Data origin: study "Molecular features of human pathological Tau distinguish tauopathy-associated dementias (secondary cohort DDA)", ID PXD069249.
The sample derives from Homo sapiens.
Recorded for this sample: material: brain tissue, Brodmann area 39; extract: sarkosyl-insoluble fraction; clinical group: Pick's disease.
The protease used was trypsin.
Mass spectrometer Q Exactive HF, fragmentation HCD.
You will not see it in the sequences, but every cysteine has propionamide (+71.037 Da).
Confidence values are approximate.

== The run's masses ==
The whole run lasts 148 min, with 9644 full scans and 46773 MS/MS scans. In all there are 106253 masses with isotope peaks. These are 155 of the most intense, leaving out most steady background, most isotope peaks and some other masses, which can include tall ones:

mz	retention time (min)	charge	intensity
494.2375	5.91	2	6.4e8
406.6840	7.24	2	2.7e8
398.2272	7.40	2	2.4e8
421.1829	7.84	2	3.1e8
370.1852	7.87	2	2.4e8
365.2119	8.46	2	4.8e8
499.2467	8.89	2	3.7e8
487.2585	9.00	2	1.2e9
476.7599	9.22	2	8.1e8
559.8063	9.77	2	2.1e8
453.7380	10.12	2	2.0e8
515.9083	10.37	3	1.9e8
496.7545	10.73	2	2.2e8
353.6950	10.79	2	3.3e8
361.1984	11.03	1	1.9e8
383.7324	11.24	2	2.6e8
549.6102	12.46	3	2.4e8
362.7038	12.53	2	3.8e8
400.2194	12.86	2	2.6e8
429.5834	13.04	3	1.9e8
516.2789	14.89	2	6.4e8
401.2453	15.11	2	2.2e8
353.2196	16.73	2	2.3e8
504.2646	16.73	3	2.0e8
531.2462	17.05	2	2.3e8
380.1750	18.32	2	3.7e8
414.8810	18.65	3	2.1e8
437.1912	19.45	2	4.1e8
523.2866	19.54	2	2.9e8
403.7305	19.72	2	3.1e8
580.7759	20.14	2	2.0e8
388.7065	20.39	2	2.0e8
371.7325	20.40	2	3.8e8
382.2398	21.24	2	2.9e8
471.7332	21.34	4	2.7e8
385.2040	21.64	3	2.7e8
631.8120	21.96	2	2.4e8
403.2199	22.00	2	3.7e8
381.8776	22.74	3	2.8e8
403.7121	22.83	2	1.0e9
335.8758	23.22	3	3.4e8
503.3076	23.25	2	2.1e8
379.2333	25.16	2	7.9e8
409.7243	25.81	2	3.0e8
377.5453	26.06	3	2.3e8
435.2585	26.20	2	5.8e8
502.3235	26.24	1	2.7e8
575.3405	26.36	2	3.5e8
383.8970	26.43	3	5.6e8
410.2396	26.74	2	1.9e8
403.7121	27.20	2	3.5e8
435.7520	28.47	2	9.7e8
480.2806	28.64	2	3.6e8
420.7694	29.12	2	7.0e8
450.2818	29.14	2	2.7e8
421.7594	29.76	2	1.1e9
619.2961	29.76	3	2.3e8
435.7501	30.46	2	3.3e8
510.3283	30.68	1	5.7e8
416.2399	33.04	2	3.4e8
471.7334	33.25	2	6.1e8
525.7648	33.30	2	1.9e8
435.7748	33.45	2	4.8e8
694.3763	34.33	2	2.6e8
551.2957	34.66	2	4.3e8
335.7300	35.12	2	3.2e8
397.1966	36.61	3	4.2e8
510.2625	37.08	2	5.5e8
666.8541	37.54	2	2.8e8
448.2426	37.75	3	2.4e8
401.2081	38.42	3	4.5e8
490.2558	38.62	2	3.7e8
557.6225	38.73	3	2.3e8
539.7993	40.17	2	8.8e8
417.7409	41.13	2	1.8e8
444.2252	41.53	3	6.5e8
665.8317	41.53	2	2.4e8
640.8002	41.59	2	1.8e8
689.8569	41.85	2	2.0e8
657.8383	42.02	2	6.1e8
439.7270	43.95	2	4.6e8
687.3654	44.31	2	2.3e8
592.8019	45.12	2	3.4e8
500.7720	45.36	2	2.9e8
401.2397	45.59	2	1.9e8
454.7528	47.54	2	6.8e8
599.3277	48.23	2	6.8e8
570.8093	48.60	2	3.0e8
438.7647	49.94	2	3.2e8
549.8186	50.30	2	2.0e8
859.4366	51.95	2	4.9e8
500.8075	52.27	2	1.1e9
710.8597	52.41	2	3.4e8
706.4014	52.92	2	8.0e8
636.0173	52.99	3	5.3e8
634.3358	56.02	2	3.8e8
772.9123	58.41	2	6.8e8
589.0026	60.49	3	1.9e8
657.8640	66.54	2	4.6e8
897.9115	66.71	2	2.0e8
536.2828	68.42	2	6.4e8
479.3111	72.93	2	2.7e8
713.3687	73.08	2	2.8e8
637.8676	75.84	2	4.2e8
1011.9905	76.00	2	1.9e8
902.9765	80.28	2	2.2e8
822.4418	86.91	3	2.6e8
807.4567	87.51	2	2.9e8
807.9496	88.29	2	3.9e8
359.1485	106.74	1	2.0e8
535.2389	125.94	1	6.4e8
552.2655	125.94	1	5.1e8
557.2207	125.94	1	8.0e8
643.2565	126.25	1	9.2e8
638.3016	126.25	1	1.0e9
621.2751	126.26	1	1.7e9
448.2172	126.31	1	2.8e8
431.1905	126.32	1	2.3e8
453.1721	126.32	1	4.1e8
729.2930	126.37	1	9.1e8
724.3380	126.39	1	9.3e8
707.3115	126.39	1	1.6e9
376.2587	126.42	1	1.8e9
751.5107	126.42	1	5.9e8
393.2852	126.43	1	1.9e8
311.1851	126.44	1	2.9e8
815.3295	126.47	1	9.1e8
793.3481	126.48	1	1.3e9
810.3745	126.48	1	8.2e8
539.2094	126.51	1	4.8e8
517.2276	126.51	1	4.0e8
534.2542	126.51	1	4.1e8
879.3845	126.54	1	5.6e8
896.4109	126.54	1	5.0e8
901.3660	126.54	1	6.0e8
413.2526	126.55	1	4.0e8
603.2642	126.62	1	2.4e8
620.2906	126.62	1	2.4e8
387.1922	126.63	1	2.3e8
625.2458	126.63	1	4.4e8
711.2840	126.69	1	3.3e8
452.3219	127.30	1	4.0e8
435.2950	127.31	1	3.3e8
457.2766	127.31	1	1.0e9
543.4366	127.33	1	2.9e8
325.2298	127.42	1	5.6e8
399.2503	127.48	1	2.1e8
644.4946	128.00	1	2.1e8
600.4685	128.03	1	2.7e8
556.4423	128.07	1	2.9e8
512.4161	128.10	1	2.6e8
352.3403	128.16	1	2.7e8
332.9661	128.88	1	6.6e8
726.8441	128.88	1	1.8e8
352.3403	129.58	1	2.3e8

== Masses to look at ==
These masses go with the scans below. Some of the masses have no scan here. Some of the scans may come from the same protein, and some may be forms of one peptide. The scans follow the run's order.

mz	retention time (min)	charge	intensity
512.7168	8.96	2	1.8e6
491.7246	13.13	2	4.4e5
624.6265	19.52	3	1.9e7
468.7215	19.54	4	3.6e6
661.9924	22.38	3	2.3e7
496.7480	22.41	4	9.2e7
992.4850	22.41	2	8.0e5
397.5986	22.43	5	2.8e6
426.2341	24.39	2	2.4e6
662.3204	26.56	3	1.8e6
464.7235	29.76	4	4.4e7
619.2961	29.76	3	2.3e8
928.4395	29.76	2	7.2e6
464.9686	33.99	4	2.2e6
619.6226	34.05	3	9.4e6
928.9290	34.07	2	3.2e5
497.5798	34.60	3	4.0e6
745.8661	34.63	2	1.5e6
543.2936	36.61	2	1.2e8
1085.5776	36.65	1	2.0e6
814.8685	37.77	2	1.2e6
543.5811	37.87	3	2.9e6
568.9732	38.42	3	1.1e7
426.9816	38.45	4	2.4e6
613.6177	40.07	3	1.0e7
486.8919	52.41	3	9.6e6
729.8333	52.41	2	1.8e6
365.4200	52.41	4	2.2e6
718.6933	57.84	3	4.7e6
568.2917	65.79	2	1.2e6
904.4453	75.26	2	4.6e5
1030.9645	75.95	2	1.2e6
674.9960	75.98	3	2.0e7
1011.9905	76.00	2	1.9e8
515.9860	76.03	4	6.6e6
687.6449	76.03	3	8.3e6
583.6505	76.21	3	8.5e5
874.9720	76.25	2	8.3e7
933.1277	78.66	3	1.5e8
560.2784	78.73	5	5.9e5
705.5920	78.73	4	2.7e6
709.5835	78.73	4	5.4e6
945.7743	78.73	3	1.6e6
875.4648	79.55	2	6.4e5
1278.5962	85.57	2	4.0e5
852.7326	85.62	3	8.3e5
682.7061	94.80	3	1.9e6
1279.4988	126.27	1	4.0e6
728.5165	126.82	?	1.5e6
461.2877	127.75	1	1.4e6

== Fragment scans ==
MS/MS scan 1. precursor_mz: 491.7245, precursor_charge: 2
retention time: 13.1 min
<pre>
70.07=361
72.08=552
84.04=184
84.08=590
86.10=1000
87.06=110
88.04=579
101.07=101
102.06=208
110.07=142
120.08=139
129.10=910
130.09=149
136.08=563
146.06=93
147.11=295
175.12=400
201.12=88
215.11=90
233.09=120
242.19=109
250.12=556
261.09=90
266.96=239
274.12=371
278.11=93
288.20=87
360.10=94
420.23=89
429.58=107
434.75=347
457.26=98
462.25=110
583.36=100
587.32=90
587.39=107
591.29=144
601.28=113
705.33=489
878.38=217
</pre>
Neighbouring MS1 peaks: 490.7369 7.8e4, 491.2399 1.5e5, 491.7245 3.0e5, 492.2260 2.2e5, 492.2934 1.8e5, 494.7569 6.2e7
Peptide: NYNECIR
ID confidence: very strong
Protein: Ubiquitin-conjugating enzyme E2 Z (UBE2Z, Q9H832)
Matched peaks:
175.12: y1
288.20: y2
462.25: y3
591.29: y4
705.33: y5
278.11: b2
261.09: b2-NH3
87.06: a1
250.12: a2
84.04: Imm-E-H2O
86.10: Imm-L/I
102.06: Imm-E
136.08: Imm-Y

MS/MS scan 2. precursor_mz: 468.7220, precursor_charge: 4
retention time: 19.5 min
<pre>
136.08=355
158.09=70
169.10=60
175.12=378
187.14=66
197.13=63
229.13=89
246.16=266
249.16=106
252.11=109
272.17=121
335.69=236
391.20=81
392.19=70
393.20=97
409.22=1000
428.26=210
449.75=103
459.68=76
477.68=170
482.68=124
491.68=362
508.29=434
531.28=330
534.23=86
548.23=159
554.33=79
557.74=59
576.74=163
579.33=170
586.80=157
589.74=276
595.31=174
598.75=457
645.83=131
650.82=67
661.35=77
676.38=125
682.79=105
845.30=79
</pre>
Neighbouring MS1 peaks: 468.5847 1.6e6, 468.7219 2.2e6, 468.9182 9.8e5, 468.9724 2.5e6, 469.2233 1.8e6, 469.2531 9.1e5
Peptide: HNNCM(ox)ASHLTPAVYAR
ID confidence: very strong
Protein: Creatine kinase U-type, mitochondrial (CKMT1A, P12532)
Matched peaks:
175.12: y1
246.16: y2
409.22: y3
508.29: y4
579.33: y5
676.38: y6
252.11: b2
845.30: b7
491.68: b8^2+
548.23: b9^2+
598.75: b10^2+
682.79: b12^2+
158.09: y1-NH3
229.13: y2-NH3
392.19: y3-NH3
482.68: b8-H2O^2+
589.74: b10-H2O^2+
169.10: internal PA
136.08: Imm-Y

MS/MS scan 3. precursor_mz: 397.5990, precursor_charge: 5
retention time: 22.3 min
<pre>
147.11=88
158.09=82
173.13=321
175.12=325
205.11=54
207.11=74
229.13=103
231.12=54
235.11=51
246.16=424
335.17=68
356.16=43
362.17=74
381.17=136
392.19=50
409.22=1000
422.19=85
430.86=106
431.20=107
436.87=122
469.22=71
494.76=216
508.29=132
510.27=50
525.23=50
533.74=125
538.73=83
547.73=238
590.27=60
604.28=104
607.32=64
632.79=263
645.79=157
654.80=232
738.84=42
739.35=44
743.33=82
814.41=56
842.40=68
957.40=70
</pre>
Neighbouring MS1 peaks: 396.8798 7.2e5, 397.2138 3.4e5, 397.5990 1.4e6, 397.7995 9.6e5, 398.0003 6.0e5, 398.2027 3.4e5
Against scan 2, the neutral mass is about 112.10 Da heavier. Shared peaks include scan 2's y1, y2, y3 and y4. Moved by the same mass, divided by the ion's charge: that scan's b7 to 957.40 (b8 here), b8^2+ to 547.73 (b9^2+ here), b9^2+ to 604.28 (b10^2+ here), b10^2+ to 654.80 (b11^2+ here), b12^2+ to 738.84 (b13^2+ here).
Peptide: KHNNCMASHLTPAVYAR
ID confidence: very strong
Protein: Creatine kinase U-type, mitochondrial (CKMT1A, P12532)
Matched peaks:
175.12: y1
246.16: y2
409.22: y3
205.11: y3^2+
508.29: y4
957.40: b8
547.73: b9^2+
604.28: b10^2+
654.80: b11^2+
436.87: b11^3+
469.22: b12^3+
738.84: b13^2+
158.09: y1-NH3
229.13: y2-NH3
392.19: y3-NH3
538.73: b9-H2O^2+
645.79: b11-H2O^2+
207.11: internal YA-CO
235.11: internal YA
739.35: b13^2+ isotope

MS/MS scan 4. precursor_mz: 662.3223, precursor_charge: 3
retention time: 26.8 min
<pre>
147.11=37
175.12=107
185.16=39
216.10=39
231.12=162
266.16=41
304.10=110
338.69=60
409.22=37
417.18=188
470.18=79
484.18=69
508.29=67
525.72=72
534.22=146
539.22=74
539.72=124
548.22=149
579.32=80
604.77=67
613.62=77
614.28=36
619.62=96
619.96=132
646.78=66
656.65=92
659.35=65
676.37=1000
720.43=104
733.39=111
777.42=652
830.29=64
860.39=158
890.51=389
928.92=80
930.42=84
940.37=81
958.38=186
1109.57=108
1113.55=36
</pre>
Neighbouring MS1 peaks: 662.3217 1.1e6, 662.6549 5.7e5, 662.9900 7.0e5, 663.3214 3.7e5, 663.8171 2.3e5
Peptide: KHNN(deam)CMASHLTPAVYAR
ID confidence: weak
Runners-up: KHN(deam)NCMASHLTPAVYAR - weak
Protein: Creatine kinase U-type, mitochondrial (CKMT1A, P12532)
Matched peaks, taking the likeliest candidate:
175.12: y1
409.22: y3
508.29: y4
579.32: y5
676.37: y6
338.69: y6^2+
777.42: y7
890.51: y8
860.39: y15^2+
928.92: y16^2+
619.62: y16^3+
266.16: b2
958.38: b8
548.22: b9^2+
604.77: b10^2+
659.35: y6-NH3
940.37: b8-H2O
539.22: b9-H2O^2+
646.78: b11-NH3^2+
656.65: precursor-NH3^3+
619.96: y16^3+ isotope

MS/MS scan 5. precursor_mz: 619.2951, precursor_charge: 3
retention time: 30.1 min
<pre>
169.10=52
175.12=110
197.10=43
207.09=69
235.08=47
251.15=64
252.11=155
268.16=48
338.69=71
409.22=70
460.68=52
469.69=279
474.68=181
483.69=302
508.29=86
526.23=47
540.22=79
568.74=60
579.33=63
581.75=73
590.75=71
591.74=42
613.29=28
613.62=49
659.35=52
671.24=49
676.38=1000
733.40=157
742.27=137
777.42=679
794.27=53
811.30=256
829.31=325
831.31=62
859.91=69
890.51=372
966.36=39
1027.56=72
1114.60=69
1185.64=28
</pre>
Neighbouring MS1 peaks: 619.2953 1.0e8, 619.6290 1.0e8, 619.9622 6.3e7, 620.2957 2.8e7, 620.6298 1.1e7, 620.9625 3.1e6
Against scan 2, this peptide measures about 16.00 Da lighter. Shared peaks include scan 2's b2, y1, y3, y4, y5 and y6. Moved by the same mass, divided by the ion's charge: scan 2's b7 to 829.31, b8^2+ to 483.69, b10^2+ to 590.75.
Peptide: HNNCMASHLTPAVYAR
ID confidence: very strong
Protein: Creatine kinase U-type, mitochondrial (CKMT1A, P12532)
Matched peaks:
175.12: y1
409.22: y3
508.29: y4
579.33: y5
676.38: y6
338.69: y6^2+
777.42: y7
890.51: y8
1027.56: y9
1114.60: y10
1185.64: y11
859.91: y15^2+
252.11: b2
671.24: b5
742.27: b6
829.31: b7
966.36: b8
483.69: b8^2+
590.75: b10^2+
659.35: y6-NH3
235.08: b2-NH3
811.30: b7-H2O
474.68: b8-H2O^2+
581.75: b10-H2O^2+
613.29: precursor-H2O^3+
613.62: precursor-NH3^3+
169.10: internal PA
251.15: internal HL
268.16: internal PAV

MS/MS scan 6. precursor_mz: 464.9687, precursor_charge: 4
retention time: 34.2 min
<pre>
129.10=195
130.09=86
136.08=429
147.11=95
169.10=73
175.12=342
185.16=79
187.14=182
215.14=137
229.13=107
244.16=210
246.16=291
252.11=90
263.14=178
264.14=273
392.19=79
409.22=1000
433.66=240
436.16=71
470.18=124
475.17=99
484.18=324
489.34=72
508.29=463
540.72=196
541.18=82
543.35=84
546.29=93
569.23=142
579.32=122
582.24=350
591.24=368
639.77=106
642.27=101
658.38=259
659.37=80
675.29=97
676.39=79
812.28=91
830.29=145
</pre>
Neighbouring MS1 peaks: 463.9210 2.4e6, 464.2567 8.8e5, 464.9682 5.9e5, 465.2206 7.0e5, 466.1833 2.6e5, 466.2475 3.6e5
Compared with scan 5, this peptide measures about 0.98 Da heavier. Shared peaks include scan 5's b2, y1, y3, y4 and y5. Shifted by that mass, divided by the ion's charge: scan 5's b7 to 830.29, b8^2+ to 484.18, b10^2+ to 591.24.
Peptide: HNN(deam)CMASHLTPAVYAR
ID confidence: strong
Runners-up: HN(deam)NCMASHLTPAVYAR - very weak
Protein: Creatine kinase U-type, mitochondrial (CKMT1A, P12532)
Matched peaks, taking the likeliest candidate:
175.12: y1
246.16: y2
409.22: y3
508.29: y4
579.32: y5
252.11: b2
541.18: b4
830.29: b7
484.18: b8^2+
540.72: b9^2+
591.24: b10^2+
639.77: b11^2+
675.29: b12^2+
229.13: y2-NH3
392.19: y3-NH3
812.28: b7-H2O
475.17: b8-H2O^2+
582.24: b10-H2O^2+
169.10: internal PA
187.14: internal LT-CO
215.14: internal LT
263.14: internal VY
136.08: Imm-Y

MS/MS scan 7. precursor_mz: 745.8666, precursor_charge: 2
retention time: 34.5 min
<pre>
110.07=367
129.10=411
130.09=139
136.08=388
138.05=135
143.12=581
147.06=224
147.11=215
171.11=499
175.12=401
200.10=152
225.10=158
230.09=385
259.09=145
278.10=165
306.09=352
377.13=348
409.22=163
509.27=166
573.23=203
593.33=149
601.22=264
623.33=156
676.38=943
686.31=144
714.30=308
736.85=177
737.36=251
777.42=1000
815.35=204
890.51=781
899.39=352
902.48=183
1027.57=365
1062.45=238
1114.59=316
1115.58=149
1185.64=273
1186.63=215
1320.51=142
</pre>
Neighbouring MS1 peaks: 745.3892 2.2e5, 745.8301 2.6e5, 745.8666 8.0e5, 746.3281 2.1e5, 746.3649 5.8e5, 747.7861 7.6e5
Relative to scan 5, this peptide measures about 365.14 Da lighter. Recurring here: that scan's y1, y3, y6, y7, y8, y9, y10 and y11. Shifted by that mass: scan 5's b5 to 306.09 (b2 here), b6 to 377.13 (b3 here), b8 to 601.22 (b5 here).
Peptide: CMASHLTPAVYAR
ID confidence: very strong
Protein: Creatine kinase U-type, mitochondrial (CKMT1A, P12532)
Matched peaks:
175.12: y1
409.22: y3
676.38: y6
777.42: y7
890.51: y8
1027.57: y9
1114.59: y10
1185.64: y11
593.33: y11^2+
306.09: b2
377.13: b3
601.22: b5
714.30: b6
815.35: b7
147.06: a1
278.10: a2
573.23: a5
686.31: a6
736.85: precursor-H2O^2+
143.12: internal AV-CO
171.11: internal AV
225.10: internal SH
110.07: Imm-H
136.08: Imm-Y
737.36: precursor-H2O^2+ isotope

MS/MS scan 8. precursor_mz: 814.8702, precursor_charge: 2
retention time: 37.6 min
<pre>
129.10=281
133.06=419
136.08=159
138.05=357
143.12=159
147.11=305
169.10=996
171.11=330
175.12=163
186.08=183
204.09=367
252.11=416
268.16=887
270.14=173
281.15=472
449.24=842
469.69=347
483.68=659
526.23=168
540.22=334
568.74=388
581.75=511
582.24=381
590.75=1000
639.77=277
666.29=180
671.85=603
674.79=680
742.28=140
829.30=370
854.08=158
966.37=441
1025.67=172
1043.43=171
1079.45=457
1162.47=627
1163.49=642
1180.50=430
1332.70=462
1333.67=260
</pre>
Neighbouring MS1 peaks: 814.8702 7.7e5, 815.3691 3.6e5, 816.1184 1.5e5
Relative to scan 5, this peptide measures about 227.14 Da lighter. Shared peaks include that scan's b2, b6, b7, b8, b8^2+ and b10^2+. Shifted by that mass: that scan's y4 to 281.15 (y2 here), y6 to 449.24 (y4 here).
Peptide: HNNCMASHLTPAVY
ID confidence: very strong
Protein: Creatine kinase U-type, mitochondrial (CKMT1A, P12532)
Matched peaks:
281.15: y2
449.24: y4
252.11: b2
742.28: b6
829.30: b7
966.37: b8
483.68: b8^2+
1079.45: b9
540.22: b9^2+
1180.50: b10
590.75: b10^2+
674.79: b12^2+
1162.47: b10-H2O
1163.49: b10-NH3
581.75: b10-H2O^2+
582.24: b10-NH3^2+
666.29: b12-NH3^2+
143.12: internal AV-CO
169.10: internal PA
171.11: internal AV
268.16: internal PAV
270.14: internal TPA
136.08: Imm-Y

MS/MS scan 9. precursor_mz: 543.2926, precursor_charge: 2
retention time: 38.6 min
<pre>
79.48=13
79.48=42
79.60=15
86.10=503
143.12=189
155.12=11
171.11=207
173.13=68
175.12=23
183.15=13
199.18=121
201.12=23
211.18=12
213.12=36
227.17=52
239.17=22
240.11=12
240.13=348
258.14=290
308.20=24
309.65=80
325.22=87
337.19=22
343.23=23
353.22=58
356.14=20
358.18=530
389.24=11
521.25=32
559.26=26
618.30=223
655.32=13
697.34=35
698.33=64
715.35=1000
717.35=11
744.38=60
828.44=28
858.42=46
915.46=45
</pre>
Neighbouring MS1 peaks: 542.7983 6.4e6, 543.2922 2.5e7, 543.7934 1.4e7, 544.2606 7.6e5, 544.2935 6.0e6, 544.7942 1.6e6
Peptide: GLSLPPACTR
ID confidence: very strong
Protein: Creatine kinase U-type, mitochondrial (CKMT1A, P12532) (or a close relative)
Matched peaks:
175.12: y1
521.25: y4
618.30: y5
309.65: y5^2+
715.35: y6
358.18: y6^2+
828.44: y7
915.46: y8
171.11: b2
258.14: b3
697.34: y6-H2O
698.33: y6-NH3
240.13: b3-H2O
353.22: b4-H2O
143.12: a2
173.13: internal LS-CO
201.12: internal LS
308.20: internal LPP
86.10: Imm-L/I

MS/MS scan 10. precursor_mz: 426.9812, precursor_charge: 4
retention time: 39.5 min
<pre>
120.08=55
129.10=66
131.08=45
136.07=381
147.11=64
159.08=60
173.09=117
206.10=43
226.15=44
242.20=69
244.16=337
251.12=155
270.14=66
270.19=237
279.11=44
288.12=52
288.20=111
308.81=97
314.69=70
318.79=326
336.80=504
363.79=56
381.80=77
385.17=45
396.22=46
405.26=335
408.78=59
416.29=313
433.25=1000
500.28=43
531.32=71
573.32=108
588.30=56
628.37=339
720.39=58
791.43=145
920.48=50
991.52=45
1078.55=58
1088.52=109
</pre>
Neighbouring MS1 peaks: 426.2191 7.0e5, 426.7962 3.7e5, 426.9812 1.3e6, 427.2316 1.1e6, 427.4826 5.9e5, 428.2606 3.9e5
Peptide: RLYPPSAEYPDLRK
ID confidence: very strong
Protein: Creatine kinase U-type, mitochondrial (CKMT1A, P12532)
Matched peaks:
147.11: y1
416.29: y3
531.32: y4
628.37: y5
314.69: y5^2+
791.43: y6
396.22: y6^2+
920.48: y7
991.52: y8
1078.55: y9
588.30: y10^2+
270.19: b2
433.25: b3
129.10: y1-H2O
242.20: a2
405.26: a3
131.08: internal SA-CO
159.08: internal SA
288.12: internal SAE
385.17: internal PSAE
136.07: Imm-Y

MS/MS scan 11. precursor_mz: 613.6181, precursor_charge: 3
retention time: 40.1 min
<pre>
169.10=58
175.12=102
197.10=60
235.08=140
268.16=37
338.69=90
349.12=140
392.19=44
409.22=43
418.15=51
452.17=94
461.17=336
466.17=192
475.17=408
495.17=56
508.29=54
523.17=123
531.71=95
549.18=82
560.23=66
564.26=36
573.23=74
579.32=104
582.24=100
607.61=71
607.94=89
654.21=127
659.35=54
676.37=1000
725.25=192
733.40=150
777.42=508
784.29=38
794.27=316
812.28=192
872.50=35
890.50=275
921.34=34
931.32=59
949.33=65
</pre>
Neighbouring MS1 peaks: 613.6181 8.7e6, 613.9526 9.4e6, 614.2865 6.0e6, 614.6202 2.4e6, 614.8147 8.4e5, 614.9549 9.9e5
Against scan 5, this peptide measures about 17.03 Da lighter. Shared peaks include that scan's y1, y3, y4, y5, y6, y6^2+, y7 and y8. Shifted by that mass: scan 5's b2 to 235.08, b5 to 654.21, b6 to 725.25, b7 to 812.28, b8 to 949.33.
Peptide: HN(-nh3)NCMASHLTPAVYAR
ID confidence: moderate
Runners-up: HNN(-nh3)CMASHLTPAVYAR - very weak
Protein: Creatine kinase U-type, mitochondrial (CKMT1A, P12532), if the peptide is right
Matched peaks, taking the likeliest candidate:
175.12: y1
409.22: y3
508.29: y4
579.32: y5
676.37: y6
338.69: y6^2+
777.42: y7
890.50: y8
235.08: b2
349.12: b3
523.17: b4
654.21: b5
725.25: b6
812.28: b7
949.33: b8
475.17: b8^2+
531.71: b9^2+
582.24: b10^2+
392.19: y3-NH3
659.35: y6-NH3
872.50: y8-H2O
794.27: b7-H2O
931.32: b8-H2O
466.17: b8-H2O^2+
573.23: b10-H2O^2+
495.17: a4
784.29: a7
921.34: a8
607.61: precursor-H2O^3+
607.94: precursor-NH3^3+
169.10: internal PA
268.16: internal PAV

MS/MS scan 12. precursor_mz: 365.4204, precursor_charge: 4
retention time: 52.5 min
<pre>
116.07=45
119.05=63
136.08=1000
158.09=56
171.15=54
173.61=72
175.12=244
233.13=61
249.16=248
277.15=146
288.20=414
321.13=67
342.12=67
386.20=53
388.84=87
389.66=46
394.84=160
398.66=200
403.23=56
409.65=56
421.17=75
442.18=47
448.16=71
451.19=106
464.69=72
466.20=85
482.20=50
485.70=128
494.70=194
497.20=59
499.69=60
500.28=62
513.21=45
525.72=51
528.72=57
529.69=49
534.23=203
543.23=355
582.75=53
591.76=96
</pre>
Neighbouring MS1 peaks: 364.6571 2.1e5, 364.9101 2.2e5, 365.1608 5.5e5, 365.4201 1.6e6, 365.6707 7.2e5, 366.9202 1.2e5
Peptide: LYPPSAEYPDLR with a calcium ion in place of two protons (+37.947 Da) (unlocalised)
ID confidence: strong
Protein: Creatine kinase U-type, mitochondrial (CKMT1A, P12532)
Matched peaks:
175.12: y1
288.20: y2
403.23: y3
500.28: y4
451.19: y7^2+
494.70: y8^2+
543.23: y9^2+
591.76: y10^2+
277.15: b2
158.09: y1-NH3
386.20: y3-NH3
442.18: y7-H2O^2+
485.70: y8-H2O^2+
534.23: y9-H2O^2+
582.75: y10-H2O^2+
249.16: a2
136.08: Imm-Y

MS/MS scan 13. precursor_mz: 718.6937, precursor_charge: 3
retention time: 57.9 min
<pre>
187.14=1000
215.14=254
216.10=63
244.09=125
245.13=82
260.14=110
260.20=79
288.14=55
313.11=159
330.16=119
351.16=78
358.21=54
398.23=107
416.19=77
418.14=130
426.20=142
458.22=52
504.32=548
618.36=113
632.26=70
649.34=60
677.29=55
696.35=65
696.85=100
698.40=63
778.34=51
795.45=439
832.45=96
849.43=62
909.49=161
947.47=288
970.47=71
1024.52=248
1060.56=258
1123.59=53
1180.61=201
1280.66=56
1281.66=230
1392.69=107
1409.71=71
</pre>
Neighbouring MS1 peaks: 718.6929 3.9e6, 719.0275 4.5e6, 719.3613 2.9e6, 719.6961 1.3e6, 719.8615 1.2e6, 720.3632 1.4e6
Peptide: TLDQCIQTGVDNPGHPFIK
ID confidence: very strong
Protein: Creatine kinase U-type, mitochondrial (CKMT1A, P12532) (or a close relative)
Matched peaks:
260.20: y2
504.32: y4
698.40: y6
795.45: y7
398.23: y7^2+
909.49: y8
1024.52: y9
1123.59: y10
1180.61: y11
1281.66: y12
1409.71: y13
970.47: y17^2+
215.14: b2
330.16: b3
458.22: b4
632.26: b5
1392.69: y13-NH3
696.35: y13-H2O^2+
696.85: y13-NH3^2+
187.14: a2
216.10: internal DQ-CO
244.09: internal DQ
245.13: internal PF
260.14: internal CI-CO
288.14: internal CI
358.21: internal PFI
416.19: internal QCI
418.14: internal DQC
426.20: internal VDNP
649.34: internal PGHPFI

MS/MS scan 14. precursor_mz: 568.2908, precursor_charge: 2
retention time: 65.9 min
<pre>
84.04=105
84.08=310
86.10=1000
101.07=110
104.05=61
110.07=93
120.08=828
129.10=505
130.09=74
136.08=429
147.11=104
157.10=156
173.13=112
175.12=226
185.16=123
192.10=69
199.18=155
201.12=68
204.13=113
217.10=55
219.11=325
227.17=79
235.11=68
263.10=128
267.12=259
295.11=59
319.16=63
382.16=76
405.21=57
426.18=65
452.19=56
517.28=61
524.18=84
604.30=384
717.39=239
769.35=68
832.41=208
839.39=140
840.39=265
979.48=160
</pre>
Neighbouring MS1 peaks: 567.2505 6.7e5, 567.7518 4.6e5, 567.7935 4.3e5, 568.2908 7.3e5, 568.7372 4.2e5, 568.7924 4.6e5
Peptide: GVFDISNLDR
ID confidence: very strong
Protein: Creatine kinase U-type, mitochondrial (CKMT1A, P12532)
Matched peaks:
175.12: y1
517.28: y4
604.30: y5
717.39: y6
832.41: y7
979.48: y8
157.10: b2
129.10: a2
173.13: internal IS-CO
201.12: internal IS
235.11: internal FD-CO
263.10: internal FD
86.10: Imm-L/I
120.08: Imm-F

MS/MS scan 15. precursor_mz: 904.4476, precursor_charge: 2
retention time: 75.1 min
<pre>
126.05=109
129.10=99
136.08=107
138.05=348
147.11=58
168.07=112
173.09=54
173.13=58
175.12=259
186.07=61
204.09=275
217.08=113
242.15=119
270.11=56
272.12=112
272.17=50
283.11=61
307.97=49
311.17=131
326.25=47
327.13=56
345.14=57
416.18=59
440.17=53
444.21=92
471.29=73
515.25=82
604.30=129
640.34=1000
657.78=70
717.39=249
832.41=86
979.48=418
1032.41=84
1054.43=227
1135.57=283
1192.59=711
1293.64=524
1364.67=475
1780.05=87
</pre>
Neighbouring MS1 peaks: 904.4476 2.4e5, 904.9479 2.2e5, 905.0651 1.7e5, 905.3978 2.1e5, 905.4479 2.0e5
Against scan 14, the neutral mass is about 672.31 Da heavier. Shared peaks include that scan's y1, y5, y6, y7 and y8.
Peptide: GVDTAATGGVFDISNLDR
ID confidence: very strong
Protein: Creatine kinase U-type, mitochondrial (CKMT1A, P12532)
Matched peaks:
175.12: y1
604.30: y5
717.39: y6
832.41: y7
979.48: y8
1135.57: y10
1192.59: y11
1293.64: y12
1364.67: y13
272.12: b3
444.21: b5
515.25: b6
129.10: a2
173.09: internal TA
217.08: internal DT

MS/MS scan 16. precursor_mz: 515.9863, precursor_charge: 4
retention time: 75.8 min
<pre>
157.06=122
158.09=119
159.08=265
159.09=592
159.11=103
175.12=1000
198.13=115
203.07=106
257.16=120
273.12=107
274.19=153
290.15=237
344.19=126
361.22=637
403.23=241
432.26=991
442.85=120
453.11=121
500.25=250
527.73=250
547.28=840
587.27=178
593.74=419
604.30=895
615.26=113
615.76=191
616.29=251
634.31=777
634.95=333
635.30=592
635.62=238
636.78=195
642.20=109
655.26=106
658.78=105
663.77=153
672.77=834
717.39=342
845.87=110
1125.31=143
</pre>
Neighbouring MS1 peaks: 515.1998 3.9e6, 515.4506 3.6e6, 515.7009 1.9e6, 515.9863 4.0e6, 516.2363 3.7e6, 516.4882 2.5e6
Peptide: GTGGVDTAATGGVFDISNLDR with a calcium ion in place of two protons (+37.947 Da); the site is not settled
ID confidence: weak
Protein: Creatine kinase U-type, mitochondrial (CKMT1A, P12532), if the peptide is right
Matched peaks:
175.12: y1
290.15: y2
403.23: y3
604.30: y5
717.39: y6
159.08: b2
273.12: b4
158.09: y1-NH3
500.25: y4-NH3

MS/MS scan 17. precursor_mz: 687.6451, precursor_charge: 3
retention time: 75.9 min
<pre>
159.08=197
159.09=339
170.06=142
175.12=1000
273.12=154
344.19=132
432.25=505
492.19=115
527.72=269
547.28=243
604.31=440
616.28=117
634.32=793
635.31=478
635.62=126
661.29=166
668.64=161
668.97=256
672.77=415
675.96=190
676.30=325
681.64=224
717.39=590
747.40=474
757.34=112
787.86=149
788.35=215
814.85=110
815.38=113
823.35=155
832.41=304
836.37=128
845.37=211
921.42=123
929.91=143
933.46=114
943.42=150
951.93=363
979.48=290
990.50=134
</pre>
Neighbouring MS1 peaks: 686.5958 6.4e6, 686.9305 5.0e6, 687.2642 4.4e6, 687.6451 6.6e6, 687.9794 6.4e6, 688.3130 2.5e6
Peptide: unknown

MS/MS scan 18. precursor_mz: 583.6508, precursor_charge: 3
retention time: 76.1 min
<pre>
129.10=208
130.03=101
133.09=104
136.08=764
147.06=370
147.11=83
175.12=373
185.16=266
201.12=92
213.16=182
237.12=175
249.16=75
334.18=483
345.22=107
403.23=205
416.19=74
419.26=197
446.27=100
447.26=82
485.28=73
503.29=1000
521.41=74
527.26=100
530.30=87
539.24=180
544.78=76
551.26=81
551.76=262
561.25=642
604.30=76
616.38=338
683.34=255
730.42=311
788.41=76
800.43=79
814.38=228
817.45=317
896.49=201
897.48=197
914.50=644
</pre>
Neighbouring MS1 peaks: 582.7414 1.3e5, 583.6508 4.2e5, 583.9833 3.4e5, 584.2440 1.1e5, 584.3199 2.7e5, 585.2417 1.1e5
Peptide: LGYILTCPSNLGTGLR
ID confidence: very strong
Protein: Creatine kinase U-type, mitochondrial (CKMT1A, P12532) (or a close relative)
Matched peaks:
175.12: y1
345.22: y3
446.27: y4
503.29: y5
616.38: y6
730.42: y7
817.45: y8
914.50: y9
544.78: y10^2+
334.18: b3
447.26: b4
485.28: y5-H2O
800.43: y8-NH3
896.49: y9-H2O
897.48: y9-NH3
419.26: a4
136.08: Imm-Y

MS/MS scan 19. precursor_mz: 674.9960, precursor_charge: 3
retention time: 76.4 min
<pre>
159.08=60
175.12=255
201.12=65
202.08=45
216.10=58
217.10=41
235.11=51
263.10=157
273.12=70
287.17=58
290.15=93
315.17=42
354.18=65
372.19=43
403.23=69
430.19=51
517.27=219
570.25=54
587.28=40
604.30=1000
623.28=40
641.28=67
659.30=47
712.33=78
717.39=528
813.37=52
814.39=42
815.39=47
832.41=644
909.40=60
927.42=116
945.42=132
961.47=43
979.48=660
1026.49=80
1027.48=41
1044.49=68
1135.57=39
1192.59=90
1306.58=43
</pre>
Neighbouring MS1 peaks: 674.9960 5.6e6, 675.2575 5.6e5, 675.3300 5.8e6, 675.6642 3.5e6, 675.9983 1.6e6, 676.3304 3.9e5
Compared with scan 15, the neutral mass is about 215.09 Da heavier. Recurring here: that scan's y1, y5, y6, y7, y8, y10 and y11. Moved by the same mass: scan 15's b5 to 659.30 (b8 here).
Peptide: GTGGVDTAATGGVFDISNLDR
ID confidence: very strong
Protein: Creatine kinase U-type, mitochondrial (CKMT1A, P12532)
Matched peaks:
175.12: y1
290.15: y2
403.23: y3
517.27: y4
604.30: y5
717.39: y6
832.41: y7
979.48: y8
1135.57: y10
1192.59: y11
159.08: b2
216.10: b3
273.12: b4
372.19: b5
659.30: b8
945.42: b12
1044.49: b13
1306.58: b15
587.28: y5-NH3
815.39: y7-NH3
961.47: y8-H2O
354.18: b5-H2O
570.25: b7-H2O
641.28: b8-H2O
813.37: b10-H2O
927.42: b12-H2O
201.12: internal IS
202.08: internal SN
235.11: internal FD-CO
263.10: internal FD
315.17: internal ISN
430.19: internal DISN

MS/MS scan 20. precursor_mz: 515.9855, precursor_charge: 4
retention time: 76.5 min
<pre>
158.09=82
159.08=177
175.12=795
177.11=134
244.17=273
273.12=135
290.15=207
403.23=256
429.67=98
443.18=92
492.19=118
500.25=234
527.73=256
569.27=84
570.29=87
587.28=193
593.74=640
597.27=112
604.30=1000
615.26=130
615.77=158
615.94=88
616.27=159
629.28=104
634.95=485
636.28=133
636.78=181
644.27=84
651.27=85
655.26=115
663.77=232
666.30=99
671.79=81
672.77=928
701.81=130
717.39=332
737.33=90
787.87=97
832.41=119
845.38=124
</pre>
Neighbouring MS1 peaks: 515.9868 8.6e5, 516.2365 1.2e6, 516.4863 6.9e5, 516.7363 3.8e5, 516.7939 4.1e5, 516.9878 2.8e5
Against scan 19, the neutral mass is about 37.95 Da heavier. The peaks in common include that scan's b2, b4, y1, y2, y3, y5 and y6.
Peptide: GTGGVDTAATGGVFDISNLDR and a calcium ion in place of two protons (+37.947 Da), position not fixed by the fragments
ID confidence: strong
Protein: Creatine kinase U-type, mitochondrial (CKMT1A, P12532)
Matched peaks:
175.12: y1
290.15: y2
403.23: y3
604.30: y5
717.39: y6
666.30: y12^2+
701.81: y13^2+
737.33: y14^2+
787.87: y15^2+
845.38: y16^2+
159.08: b2
273.12: b4
158.09: y1-NH3
500.25: y4-NH3
587.28: y5-NH3

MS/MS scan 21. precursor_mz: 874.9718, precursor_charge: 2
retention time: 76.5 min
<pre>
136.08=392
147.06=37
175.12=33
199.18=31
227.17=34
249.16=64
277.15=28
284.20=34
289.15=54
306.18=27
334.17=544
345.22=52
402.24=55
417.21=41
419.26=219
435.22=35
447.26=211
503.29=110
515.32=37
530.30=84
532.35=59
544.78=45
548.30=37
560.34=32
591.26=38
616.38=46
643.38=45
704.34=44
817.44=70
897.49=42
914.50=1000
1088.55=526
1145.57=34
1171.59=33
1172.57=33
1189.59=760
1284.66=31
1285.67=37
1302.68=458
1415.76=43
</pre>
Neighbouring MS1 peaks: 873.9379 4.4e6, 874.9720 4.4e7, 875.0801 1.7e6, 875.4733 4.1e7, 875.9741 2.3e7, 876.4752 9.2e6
The same neutral mass as scan 18, in a different charge state and at about the same time. The peaks in common include that scan's b4, y1, y3, y5, y6, y8, y9 and y10^2+.
Peptide: LGYILTCPSNLGTGLR
ID confidence: very strong
Protein: Creatine kinase U-type, mitochondrial (CKMT1A, P12532) (or a close relative)
Matched peaks:
175.12: y1
345.22: y3
503.29: y5
616.38: y6
817.44: y8
914.50: y9
1088.55: y10
544.78: y10^2+
1189.59: y11
1302.68: y12
1415.76: y13
334.17: b3
447.26: b4
560.34: b5
1171.59: y11-H2O
1172.57: y11-NH3
1284.66: y12-H2O
643.38: b6-H2O
306.18: a3
419.26: a4
532.35: a5
199.18: internal IL-CO
227.17: internal IL
249.16: internal YI-CO
277.15: internal YI
136.08: Imm-Y
1285.67: y12-H2O isotope

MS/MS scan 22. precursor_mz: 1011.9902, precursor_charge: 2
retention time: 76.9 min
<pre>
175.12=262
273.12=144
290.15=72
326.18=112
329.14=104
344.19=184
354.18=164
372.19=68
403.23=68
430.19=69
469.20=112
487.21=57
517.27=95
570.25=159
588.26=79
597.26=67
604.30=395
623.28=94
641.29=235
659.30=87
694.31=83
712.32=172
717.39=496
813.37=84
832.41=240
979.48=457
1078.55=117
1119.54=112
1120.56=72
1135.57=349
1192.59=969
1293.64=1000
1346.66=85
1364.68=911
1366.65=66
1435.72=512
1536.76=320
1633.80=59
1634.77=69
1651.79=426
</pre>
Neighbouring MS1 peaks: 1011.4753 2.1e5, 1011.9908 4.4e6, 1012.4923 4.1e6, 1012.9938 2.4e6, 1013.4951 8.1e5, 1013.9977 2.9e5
The same neutral mass as scan 19, in a different charge state and at about the same time. The peaks in common include that scan's y3, y4, y5, y6, y7, y8, y10 and y11.
Peptide: GTGGVDTAATGGVFDISNLDR
ID confidence: very strong
Protein: Creatine kinase U-type, mitochondrial (CKMT1A, P12532)
Matched peaks:
175.12: y1
290.15: y2
403.23: y3
517.27: y4
604.30: y5
717.39: y6
832.41: y7
979.48: y8
1078.55: y9
1135.57: y10
1192.59: y11
1293.64: y12
1364.68: y13
1435.72: y14
1536.76: y15
1651.79: y16
273.12: b4
372.19: b5
487.21: b6
588.26: b7
659.30: b8
1346.66: y13-H2O
1634.77: y16-NH3
354.18: b5-H2O
469.20: b6-H2O
570.25: b7-H2O
641.29: b8-H2O
712.32: b9-H2O
813.37: b10-H2O
344.19: a5
329.14: internal GGVD
430.19: internal DISN

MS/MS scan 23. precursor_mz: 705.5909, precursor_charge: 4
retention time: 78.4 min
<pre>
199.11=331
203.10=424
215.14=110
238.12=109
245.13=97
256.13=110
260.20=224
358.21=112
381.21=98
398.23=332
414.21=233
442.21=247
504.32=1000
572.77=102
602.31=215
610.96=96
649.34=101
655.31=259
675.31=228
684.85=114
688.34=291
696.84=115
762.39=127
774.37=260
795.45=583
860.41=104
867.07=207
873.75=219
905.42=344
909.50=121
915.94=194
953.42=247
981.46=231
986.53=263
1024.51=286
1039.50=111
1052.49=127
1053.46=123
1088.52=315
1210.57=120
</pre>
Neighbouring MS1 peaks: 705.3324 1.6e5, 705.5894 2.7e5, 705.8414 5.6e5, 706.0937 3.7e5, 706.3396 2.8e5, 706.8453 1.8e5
Peptide: TTPTGWTLDQCIQTGVDNPGHPFIK and a sodium ion in place of a proton (+21.982 Da), position not fixed by the fragments
ID confidence: weak
Protein: Creatine kinase U-type, mitochondrial (CKMT1A, P12532), if the peptide is right
Matched peaks:
260.20: y2
504.32: y4
795.45: y7
398.23: y7^2+
909.50: y8
1024.51: y9
981.46: y17^2+
1088.52: y19^2+
203.10: b2
696.84: y13-NH3^2+
199.11: internal TP
215.14: internal TL
238.12: internal PTG-H2O
245.13: internal PF
256.13: internal PTG
358.21: internal PFI
442.21: internal PTGW
649.34: internal PGHPFI

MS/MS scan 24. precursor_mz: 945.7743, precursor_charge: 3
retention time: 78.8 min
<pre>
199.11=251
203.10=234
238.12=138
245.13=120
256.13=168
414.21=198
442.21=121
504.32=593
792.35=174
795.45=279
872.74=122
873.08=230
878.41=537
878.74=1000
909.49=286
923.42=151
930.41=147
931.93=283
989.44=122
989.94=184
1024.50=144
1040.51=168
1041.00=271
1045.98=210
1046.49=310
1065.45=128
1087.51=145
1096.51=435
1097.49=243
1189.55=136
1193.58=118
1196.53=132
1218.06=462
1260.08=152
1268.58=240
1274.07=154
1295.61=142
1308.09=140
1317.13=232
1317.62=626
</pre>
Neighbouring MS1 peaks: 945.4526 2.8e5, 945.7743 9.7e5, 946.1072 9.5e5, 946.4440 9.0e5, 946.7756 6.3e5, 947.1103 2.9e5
Peptide: TTPTGWTLDQCIQTGVDNPGHPFIK plus a calcium ion in place of two protons (+37.947 Da), site not determined
ID confidence: weak
Protein: Creatine kinase U-type, mitochondrial (CKMT1A, P12532), if the peptide is right
Matched peaks:
504.32: y4
795.45: y7
909.49: y8
1024.50: y9
989.44: y17^2+
1045.98: y18^2+
1096.51: y19^2+
1189.55: y20^2+
1218.06: y21^2+
1268.58: y22^2+
1317.13: y23^2+
878.41: y23^3+
203.10: b2
1087.51: y19-H2O^2+
1260.08: y22-NH3^2+
1308.09: y23-H2O^2+
238.12: internal PTG-H2O
256.13: internal PTG
442.21: internal PTGW
878.74: y23^3+ isotope
989.94: y17^2+ isotope
1046.49: y18^2+ isotope

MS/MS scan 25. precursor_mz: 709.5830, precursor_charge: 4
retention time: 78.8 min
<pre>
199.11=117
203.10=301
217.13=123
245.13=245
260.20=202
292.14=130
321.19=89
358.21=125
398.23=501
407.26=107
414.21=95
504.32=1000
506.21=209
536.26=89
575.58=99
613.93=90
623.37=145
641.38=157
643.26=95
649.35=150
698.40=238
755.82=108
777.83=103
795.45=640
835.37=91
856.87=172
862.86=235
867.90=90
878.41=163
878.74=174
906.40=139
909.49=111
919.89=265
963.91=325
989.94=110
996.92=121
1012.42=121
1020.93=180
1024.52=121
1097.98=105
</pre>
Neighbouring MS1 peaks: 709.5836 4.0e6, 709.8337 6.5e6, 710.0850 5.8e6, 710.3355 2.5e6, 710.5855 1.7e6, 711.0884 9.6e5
Peptide: TTPTGWTLDQCIQTGVDNPGHPFIK with a calcium ion in place of two protons (+37.947 Da); the site is not settled
ID confidence: weak
Protein: Creatine kinase U-type, mitochondrial (CKMT1A, P12532), if the peptide is right
Matched peaks:
260.20: y2
407.26: y3
504.32: y4
641.38: y5
321.19: y5^2+
698.40: y6
795.45: y7
398.23: y7^2+
909.49: y8
1024.52: y9
878.41: y23^3+
203.10: b2
199.11: internal TP
217.13: internal PF-CO
245.13: internal PF
292.14: internal PGH
358.21: internal PFI
536.26: internal PGHPF
649.35: internal PGHPFI

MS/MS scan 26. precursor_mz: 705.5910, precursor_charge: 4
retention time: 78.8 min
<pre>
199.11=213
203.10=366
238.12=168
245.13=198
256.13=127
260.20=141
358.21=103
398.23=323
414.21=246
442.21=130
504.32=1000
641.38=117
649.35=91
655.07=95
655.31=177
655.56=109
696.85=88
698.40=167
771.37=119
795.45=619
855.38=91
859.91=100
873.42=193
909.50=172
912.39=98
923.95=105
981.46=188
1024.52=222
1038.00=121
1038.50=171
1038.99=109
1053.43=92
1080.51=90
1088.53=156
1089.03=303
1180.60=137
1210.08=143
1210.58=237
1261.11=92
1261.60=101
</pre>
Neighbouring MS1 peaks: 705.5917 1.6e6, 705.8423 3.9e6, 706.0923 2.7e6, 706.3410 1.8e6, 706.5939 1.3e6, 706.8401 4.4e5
Peptide: no confident match

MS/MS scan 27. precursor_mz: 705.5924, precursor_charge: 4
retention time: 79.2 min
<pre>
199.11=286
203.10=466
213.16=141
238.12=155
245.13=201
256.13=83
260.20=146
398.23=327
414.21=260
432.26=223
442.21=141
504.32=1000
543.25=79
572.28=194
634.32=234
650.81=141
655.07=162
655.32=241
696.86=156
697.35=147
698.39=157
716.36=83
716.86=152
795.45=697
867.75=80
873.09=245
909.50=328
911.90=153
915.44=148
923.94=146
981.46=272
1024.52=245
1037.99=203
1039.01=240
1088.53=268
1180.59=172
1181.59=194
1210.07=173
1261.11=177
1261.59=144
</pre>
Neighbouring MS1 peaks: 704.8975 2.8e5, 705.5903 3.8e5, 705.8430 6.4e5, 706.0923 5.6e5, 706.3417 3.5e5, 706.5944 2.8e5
Peptide: none found

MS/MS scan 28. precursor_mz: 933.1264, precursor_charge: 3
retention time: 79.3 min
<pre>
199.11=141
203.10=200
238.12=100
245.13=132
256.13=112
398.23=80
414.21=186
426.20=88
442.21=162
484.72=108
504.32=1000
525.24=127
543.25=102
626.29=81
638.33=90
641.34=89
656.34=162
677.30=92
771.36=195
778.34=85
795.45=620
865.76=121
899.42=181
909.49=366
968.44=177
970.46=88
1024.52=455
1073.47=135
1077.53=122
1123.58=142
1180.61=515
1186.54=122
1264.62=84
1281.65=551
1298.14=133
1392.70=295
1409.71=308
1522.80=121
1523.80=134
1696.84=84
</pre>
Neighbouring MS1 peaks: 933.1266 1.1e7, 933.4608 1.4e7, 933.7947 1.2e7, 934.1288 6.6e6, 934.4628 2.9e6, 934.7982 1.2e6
Compared with scan 13, the neutral mass is about 643.30 Da heavier. Shared peaks include scan 13's y7^2+, y8, y9, y10, y11, y12, y13 and y17^2+.
Peptide: TTPTGWTLDQCIQTGVDNPGHPFIK
ID confidence: very strong
Protein: Creatine kinase U-type, mitochondrial (CKMT1A, P12532)
Matched peaks:
504.32: y4
795.45: y7
398.23: y7^2+
909.49: y8
1024.52: y9
1123.58: y10
1180.61: y11
1281.65: y12
1409.71: y13
1522.80: y14
1696.84: y15
970.46: y17^2+
1077.53: y19^2+
1298.14: y23^2+
865.76: y23^3+
203.10: b2
1264.62: y12-NH3
1392.70: y13-NH3
626.29: b6-H2O
199.11: internal TP
238.12: internal PTG-H2O
245.13: internal PF
256.13: internal PTG
426.20: internal VDNP
442.21: internal PTGW
543.25: internal PTGWT
656.34: internal PTGWTL
1523.80: y14 isotope

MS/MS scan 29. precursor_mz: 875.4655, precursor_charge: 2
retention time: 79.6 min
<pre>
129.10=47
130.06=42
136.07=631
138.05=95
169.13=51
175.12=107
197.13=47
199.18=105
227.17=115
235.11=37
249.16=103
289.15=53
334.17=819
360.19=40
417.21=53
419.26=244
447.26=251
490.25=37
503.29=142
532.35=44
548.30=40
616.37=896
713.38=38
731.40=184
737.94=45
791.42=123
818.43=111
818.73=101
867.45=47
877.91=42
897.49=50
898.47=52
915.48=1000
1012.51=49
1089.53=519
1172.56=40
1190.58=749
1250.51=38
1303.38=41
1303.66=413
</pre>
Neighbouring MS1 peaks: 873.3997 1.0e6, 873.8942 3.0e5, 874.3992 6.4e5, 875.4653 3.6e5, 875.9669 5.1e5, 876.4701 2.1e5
Against scan 18, the neutral mass is about 0.99 Da heavier. Recurring here: scan 18's b3, b4, y1, y5 and y6. Moved by the same mass: that scan's y7 to 731.40, y8 to 818.43, y9 to 915.48.
Peptide: LGYILTCPSN(deam)LGTGLR
ID confidence: very strong
Protein: Creatine kinase U-type, mitochondrial (CKMT1A, P12532) (or a close relative)
Matched peaks:
175.12: y1
503.29: y5
616.37: y6
731.40: y7
818.43: y8
915.48: y9
1089.53: y10
1190.58: y11
1303.66: y12
334.17: b3
447.26: b4
1172.56: y11-H2O
419.26: a4
199.18: internal IL-CO
227.17: internal IL
136.07: Imm-Y

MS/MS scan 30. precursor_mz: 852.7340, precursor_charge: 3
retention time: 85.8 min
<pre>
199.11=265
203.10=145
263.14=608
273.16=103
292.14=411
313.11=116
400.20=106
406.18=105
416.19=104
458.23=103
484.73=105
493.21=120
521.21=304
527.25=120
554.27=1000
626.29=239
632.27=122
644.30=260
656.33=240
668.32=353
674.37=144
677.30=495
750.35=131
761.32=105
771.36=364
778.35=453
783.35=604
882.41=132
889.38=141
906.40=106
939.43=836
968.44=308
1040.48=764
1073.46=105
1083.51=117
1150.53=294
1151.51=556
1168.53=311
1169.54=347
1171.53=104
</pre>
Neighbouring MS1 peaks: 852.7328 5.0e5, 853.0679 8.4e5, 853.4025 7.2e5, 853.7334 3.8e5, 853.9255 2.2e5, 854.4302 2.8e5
Relative to scan 28, this peptide measures about 241.18 Da lighter. Recurring here: scan 28's b2. Shifted by that mass: that scan's y4 to 263.14 (y2 here), y7 to 554.27 (y5 here), y8 to 668.32 (y6 here), y9 to 783.35 (y7 here), y10 to 882.41 (y8 here).
Peptide: TTPTGWTLDQCIQTGVDNPGHPF
ID confidence: very strong
Protein: Creatine kinase U-type, mitochondrial (CKMT1A, P12532)
Matched peaks:
263.14: y2
400.20: y3
554.27: y5
668.32: y6
783.35: y7
882.41: y8
939.43: y9
1040.48: y10
1168.53: y11
203.10: b2
458.23: b5
644.30: b6
1150.53: y11-H2O
1151.51: y11-NH3
626.29: b6-H2O
1083.51: b10-H2O
199.11: internal TP
292.14: internal PGH
406.18: internal NPGH
1169.54: y11 isotope

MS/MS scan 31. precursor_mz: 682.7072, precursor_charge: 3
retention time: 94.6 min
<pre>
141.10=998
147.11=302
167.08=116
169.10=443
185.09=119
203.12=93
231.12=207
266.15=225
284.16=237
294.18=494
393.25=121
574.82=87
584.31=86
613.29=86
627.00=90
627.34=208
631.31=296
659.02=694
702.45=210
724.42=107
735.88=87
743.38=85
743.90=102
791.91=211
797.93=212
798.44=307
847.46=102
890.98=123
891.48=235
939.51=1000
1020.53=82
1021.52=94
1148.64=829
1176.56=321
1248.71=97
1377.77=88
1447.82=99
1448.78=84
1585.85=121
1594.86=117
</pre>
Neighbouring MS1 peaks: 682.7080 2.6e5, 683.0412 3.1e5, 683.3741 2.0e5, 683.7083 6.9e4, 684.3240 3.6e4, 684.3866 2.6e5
Peptide: unassigned

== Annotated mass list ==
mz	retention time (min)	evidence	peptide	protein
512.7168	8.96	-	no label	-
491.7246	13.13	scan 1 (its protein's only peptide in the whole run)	NYNECIR	UBE2Z (rests on one peptide)
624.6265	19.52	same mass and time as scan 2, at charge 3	HNNCM(ox)ASHLTPAVYAR	CKMT1A
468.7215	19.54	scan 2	HNNCM(ox)ASHLTPAVYAR	CKMT1A
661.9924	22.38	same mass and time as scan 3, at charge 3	KHNNCMASHLTPAVYAR	CKMT1A
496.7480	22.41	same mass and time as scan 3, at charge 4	KHNNCMASHLTPAVYAR	CKMT1A
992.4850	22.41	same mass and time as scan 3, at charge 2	KHNNCMASHLTPAVYAR	CKMT1A
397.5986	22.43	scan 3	KHNNCMASHLTPAVYAR	CKMT1A
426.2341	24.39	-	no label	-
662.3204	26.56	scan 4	KHNN(deam)CMASHLTPAVYAR (site uncertain)	CKMT1A
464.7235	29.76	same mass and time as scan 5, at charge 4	HNNCMASHLTPAVYAR	CKMT1A
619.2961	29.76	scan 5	HNNCMASHLTPAVYAR	CKMT1A
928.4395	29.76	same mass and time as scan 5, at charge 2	HNNCMASHLTPAVYAR	CKMT1A
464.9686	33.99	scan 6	HNN(deam)CMASHLTPAVYAR (site uncertain)	CKMT1A
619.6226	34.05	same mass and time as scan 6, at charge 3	HNN(deam)CMASHLTPAVYAR (site uncertain)	CKMT1A
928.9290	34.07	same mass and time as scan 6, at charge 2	HNN(deam)CMASHLTPAVYAR (site uncertain)	CKMT1A
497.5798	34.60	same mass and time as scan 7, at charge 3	CMASHLTPAVYAR	CKMT1A
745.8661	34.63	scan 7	CMASHLTPAVYAR	CKMT1A
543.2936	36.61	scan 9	GLSLPPACTR	CKMT1A (or a close relative)
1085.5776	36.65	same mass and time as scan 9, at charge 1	GLSLPPACTR	CKMT1A (or a close relative)
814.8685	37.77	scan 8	HNNCMASHLTPAVY	CKMT1A
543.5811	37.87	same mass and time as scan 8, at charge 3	HNNCMASHLTPAVY	CKMT1A
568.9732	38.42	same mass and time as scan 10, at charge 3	RLYPPSAEYPDLRK	CKMT1A
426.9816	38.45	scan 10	RLYPPSAEYPDLRK	CKMT1A
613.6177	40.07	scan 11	HN(-nh3)NCMASHLTPAVYAR (uncertain)	CKMT1A, if the peptide is right
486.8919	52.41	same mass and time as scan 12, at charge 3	LYPPSAEYPDLR and a calcium ion in place of two protons (+37.947 Da), position not fixed by the fragments	CKMT1A
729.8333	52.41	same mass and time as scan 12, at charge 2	LYPPSAEYPDLR with a calcium ion in place of two protons (+37.947 Da); the site is not settled	CKMT1A
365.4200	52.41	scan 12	LYPPSAEYPDLR + a calcium ion in place of two protons (+37.947 Da) (site open)	CKMT1A
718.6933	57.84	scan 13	TLDQCIQTGVDNPGHPFIK	CKMT1A (or a close relative)
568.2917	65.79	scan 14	GVFDISNLDR	CKMT1A
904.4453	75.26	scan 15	GVDTAATGGVFDISNLDR	CKMT1A
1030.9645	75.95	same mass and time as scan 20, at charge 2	GTGGVDTAATGGVFDISNLDR + a calcium ion in place of two protons (+37.947 Da) (site open)	CKMT1A
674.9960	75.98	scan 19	GTGGVDTAATGGVFDISNLDR	CKMT1A
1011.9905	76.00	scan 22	GTGGVDTAATGGVFDISNLDR	CKMT1A
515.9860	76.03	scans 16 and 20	GTGGVDTAATGGVFDISNLDR with a calcium ion in place of two protons (+37.947 Da) (unlocalised)	CKMT1A
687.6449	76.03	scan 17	no label	-
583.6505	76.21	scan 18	LGYILTCPSNLGTGLR	CKMT1A (or a close relative)
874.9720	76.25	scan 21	LGYILTCPSNLGTGLR	CKMT1A (or a close relative)
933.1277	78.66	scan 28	TTPTGWTLDQCIQTGVDNPGHPFIK	CKMT1A
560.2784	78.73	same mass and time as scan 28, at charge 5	TTPTGWTLDQCIQTGVDNPGHPFIK	CKMT1A
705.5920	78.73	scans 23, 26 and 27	TTPTGWTLDQCIQTGVDNPGHPFIK with a sodium ion in place of a proton (+21.982 Da) (unlocalised) (only a guess)	CKMT1A, if the peptide is right
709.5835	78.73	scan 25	TTPTGWTLDQCIQTGVDNPGHPFIK with a calcium ion in place of two protons (+37.947 Da); the site is not settled (only a guess)	CKMT1A, if the peptide is right
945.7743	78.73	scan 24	TTPTGWTLDQCIQTGVDNPGHPFIK with a calcium ion in place of two protons (+37.947 Da) (unlocalised) (only a guess)	CKMT1A, if the peptide is right
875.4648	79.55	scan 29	LGYILTCPSN(deam)LGTGLR	CKMT1A (or a close relative)
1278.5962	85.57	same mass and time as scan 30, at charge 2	TTPTGWTLDQCIQTGVDNPGHPF	CKMT1A
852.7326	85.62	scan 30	TTPTGWTLDQCIQTGVDNPGHPF	CKMT1A
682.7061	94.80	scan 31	no label	-
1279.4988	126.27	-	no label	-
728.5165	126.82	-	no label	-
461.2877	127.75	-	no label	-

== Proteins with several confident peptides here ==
- Scans 2, 3, 4, 5, 6, 7, 8, 9, 10, 12, 13, 14, 15, 18, 19, 20, 21, 22, 28, 29 and 30: 14 peptides of Creatine kinase U-type, mitochondrial (CKMT1A, P12532). These scans cover residues 45-74, 79-103, 172-181, 310-325 and 354-374 of its 417 residues. 3 of the peptides could also come from a close relative. Scans 11, 16, 23, 24 and 25 may belong here too.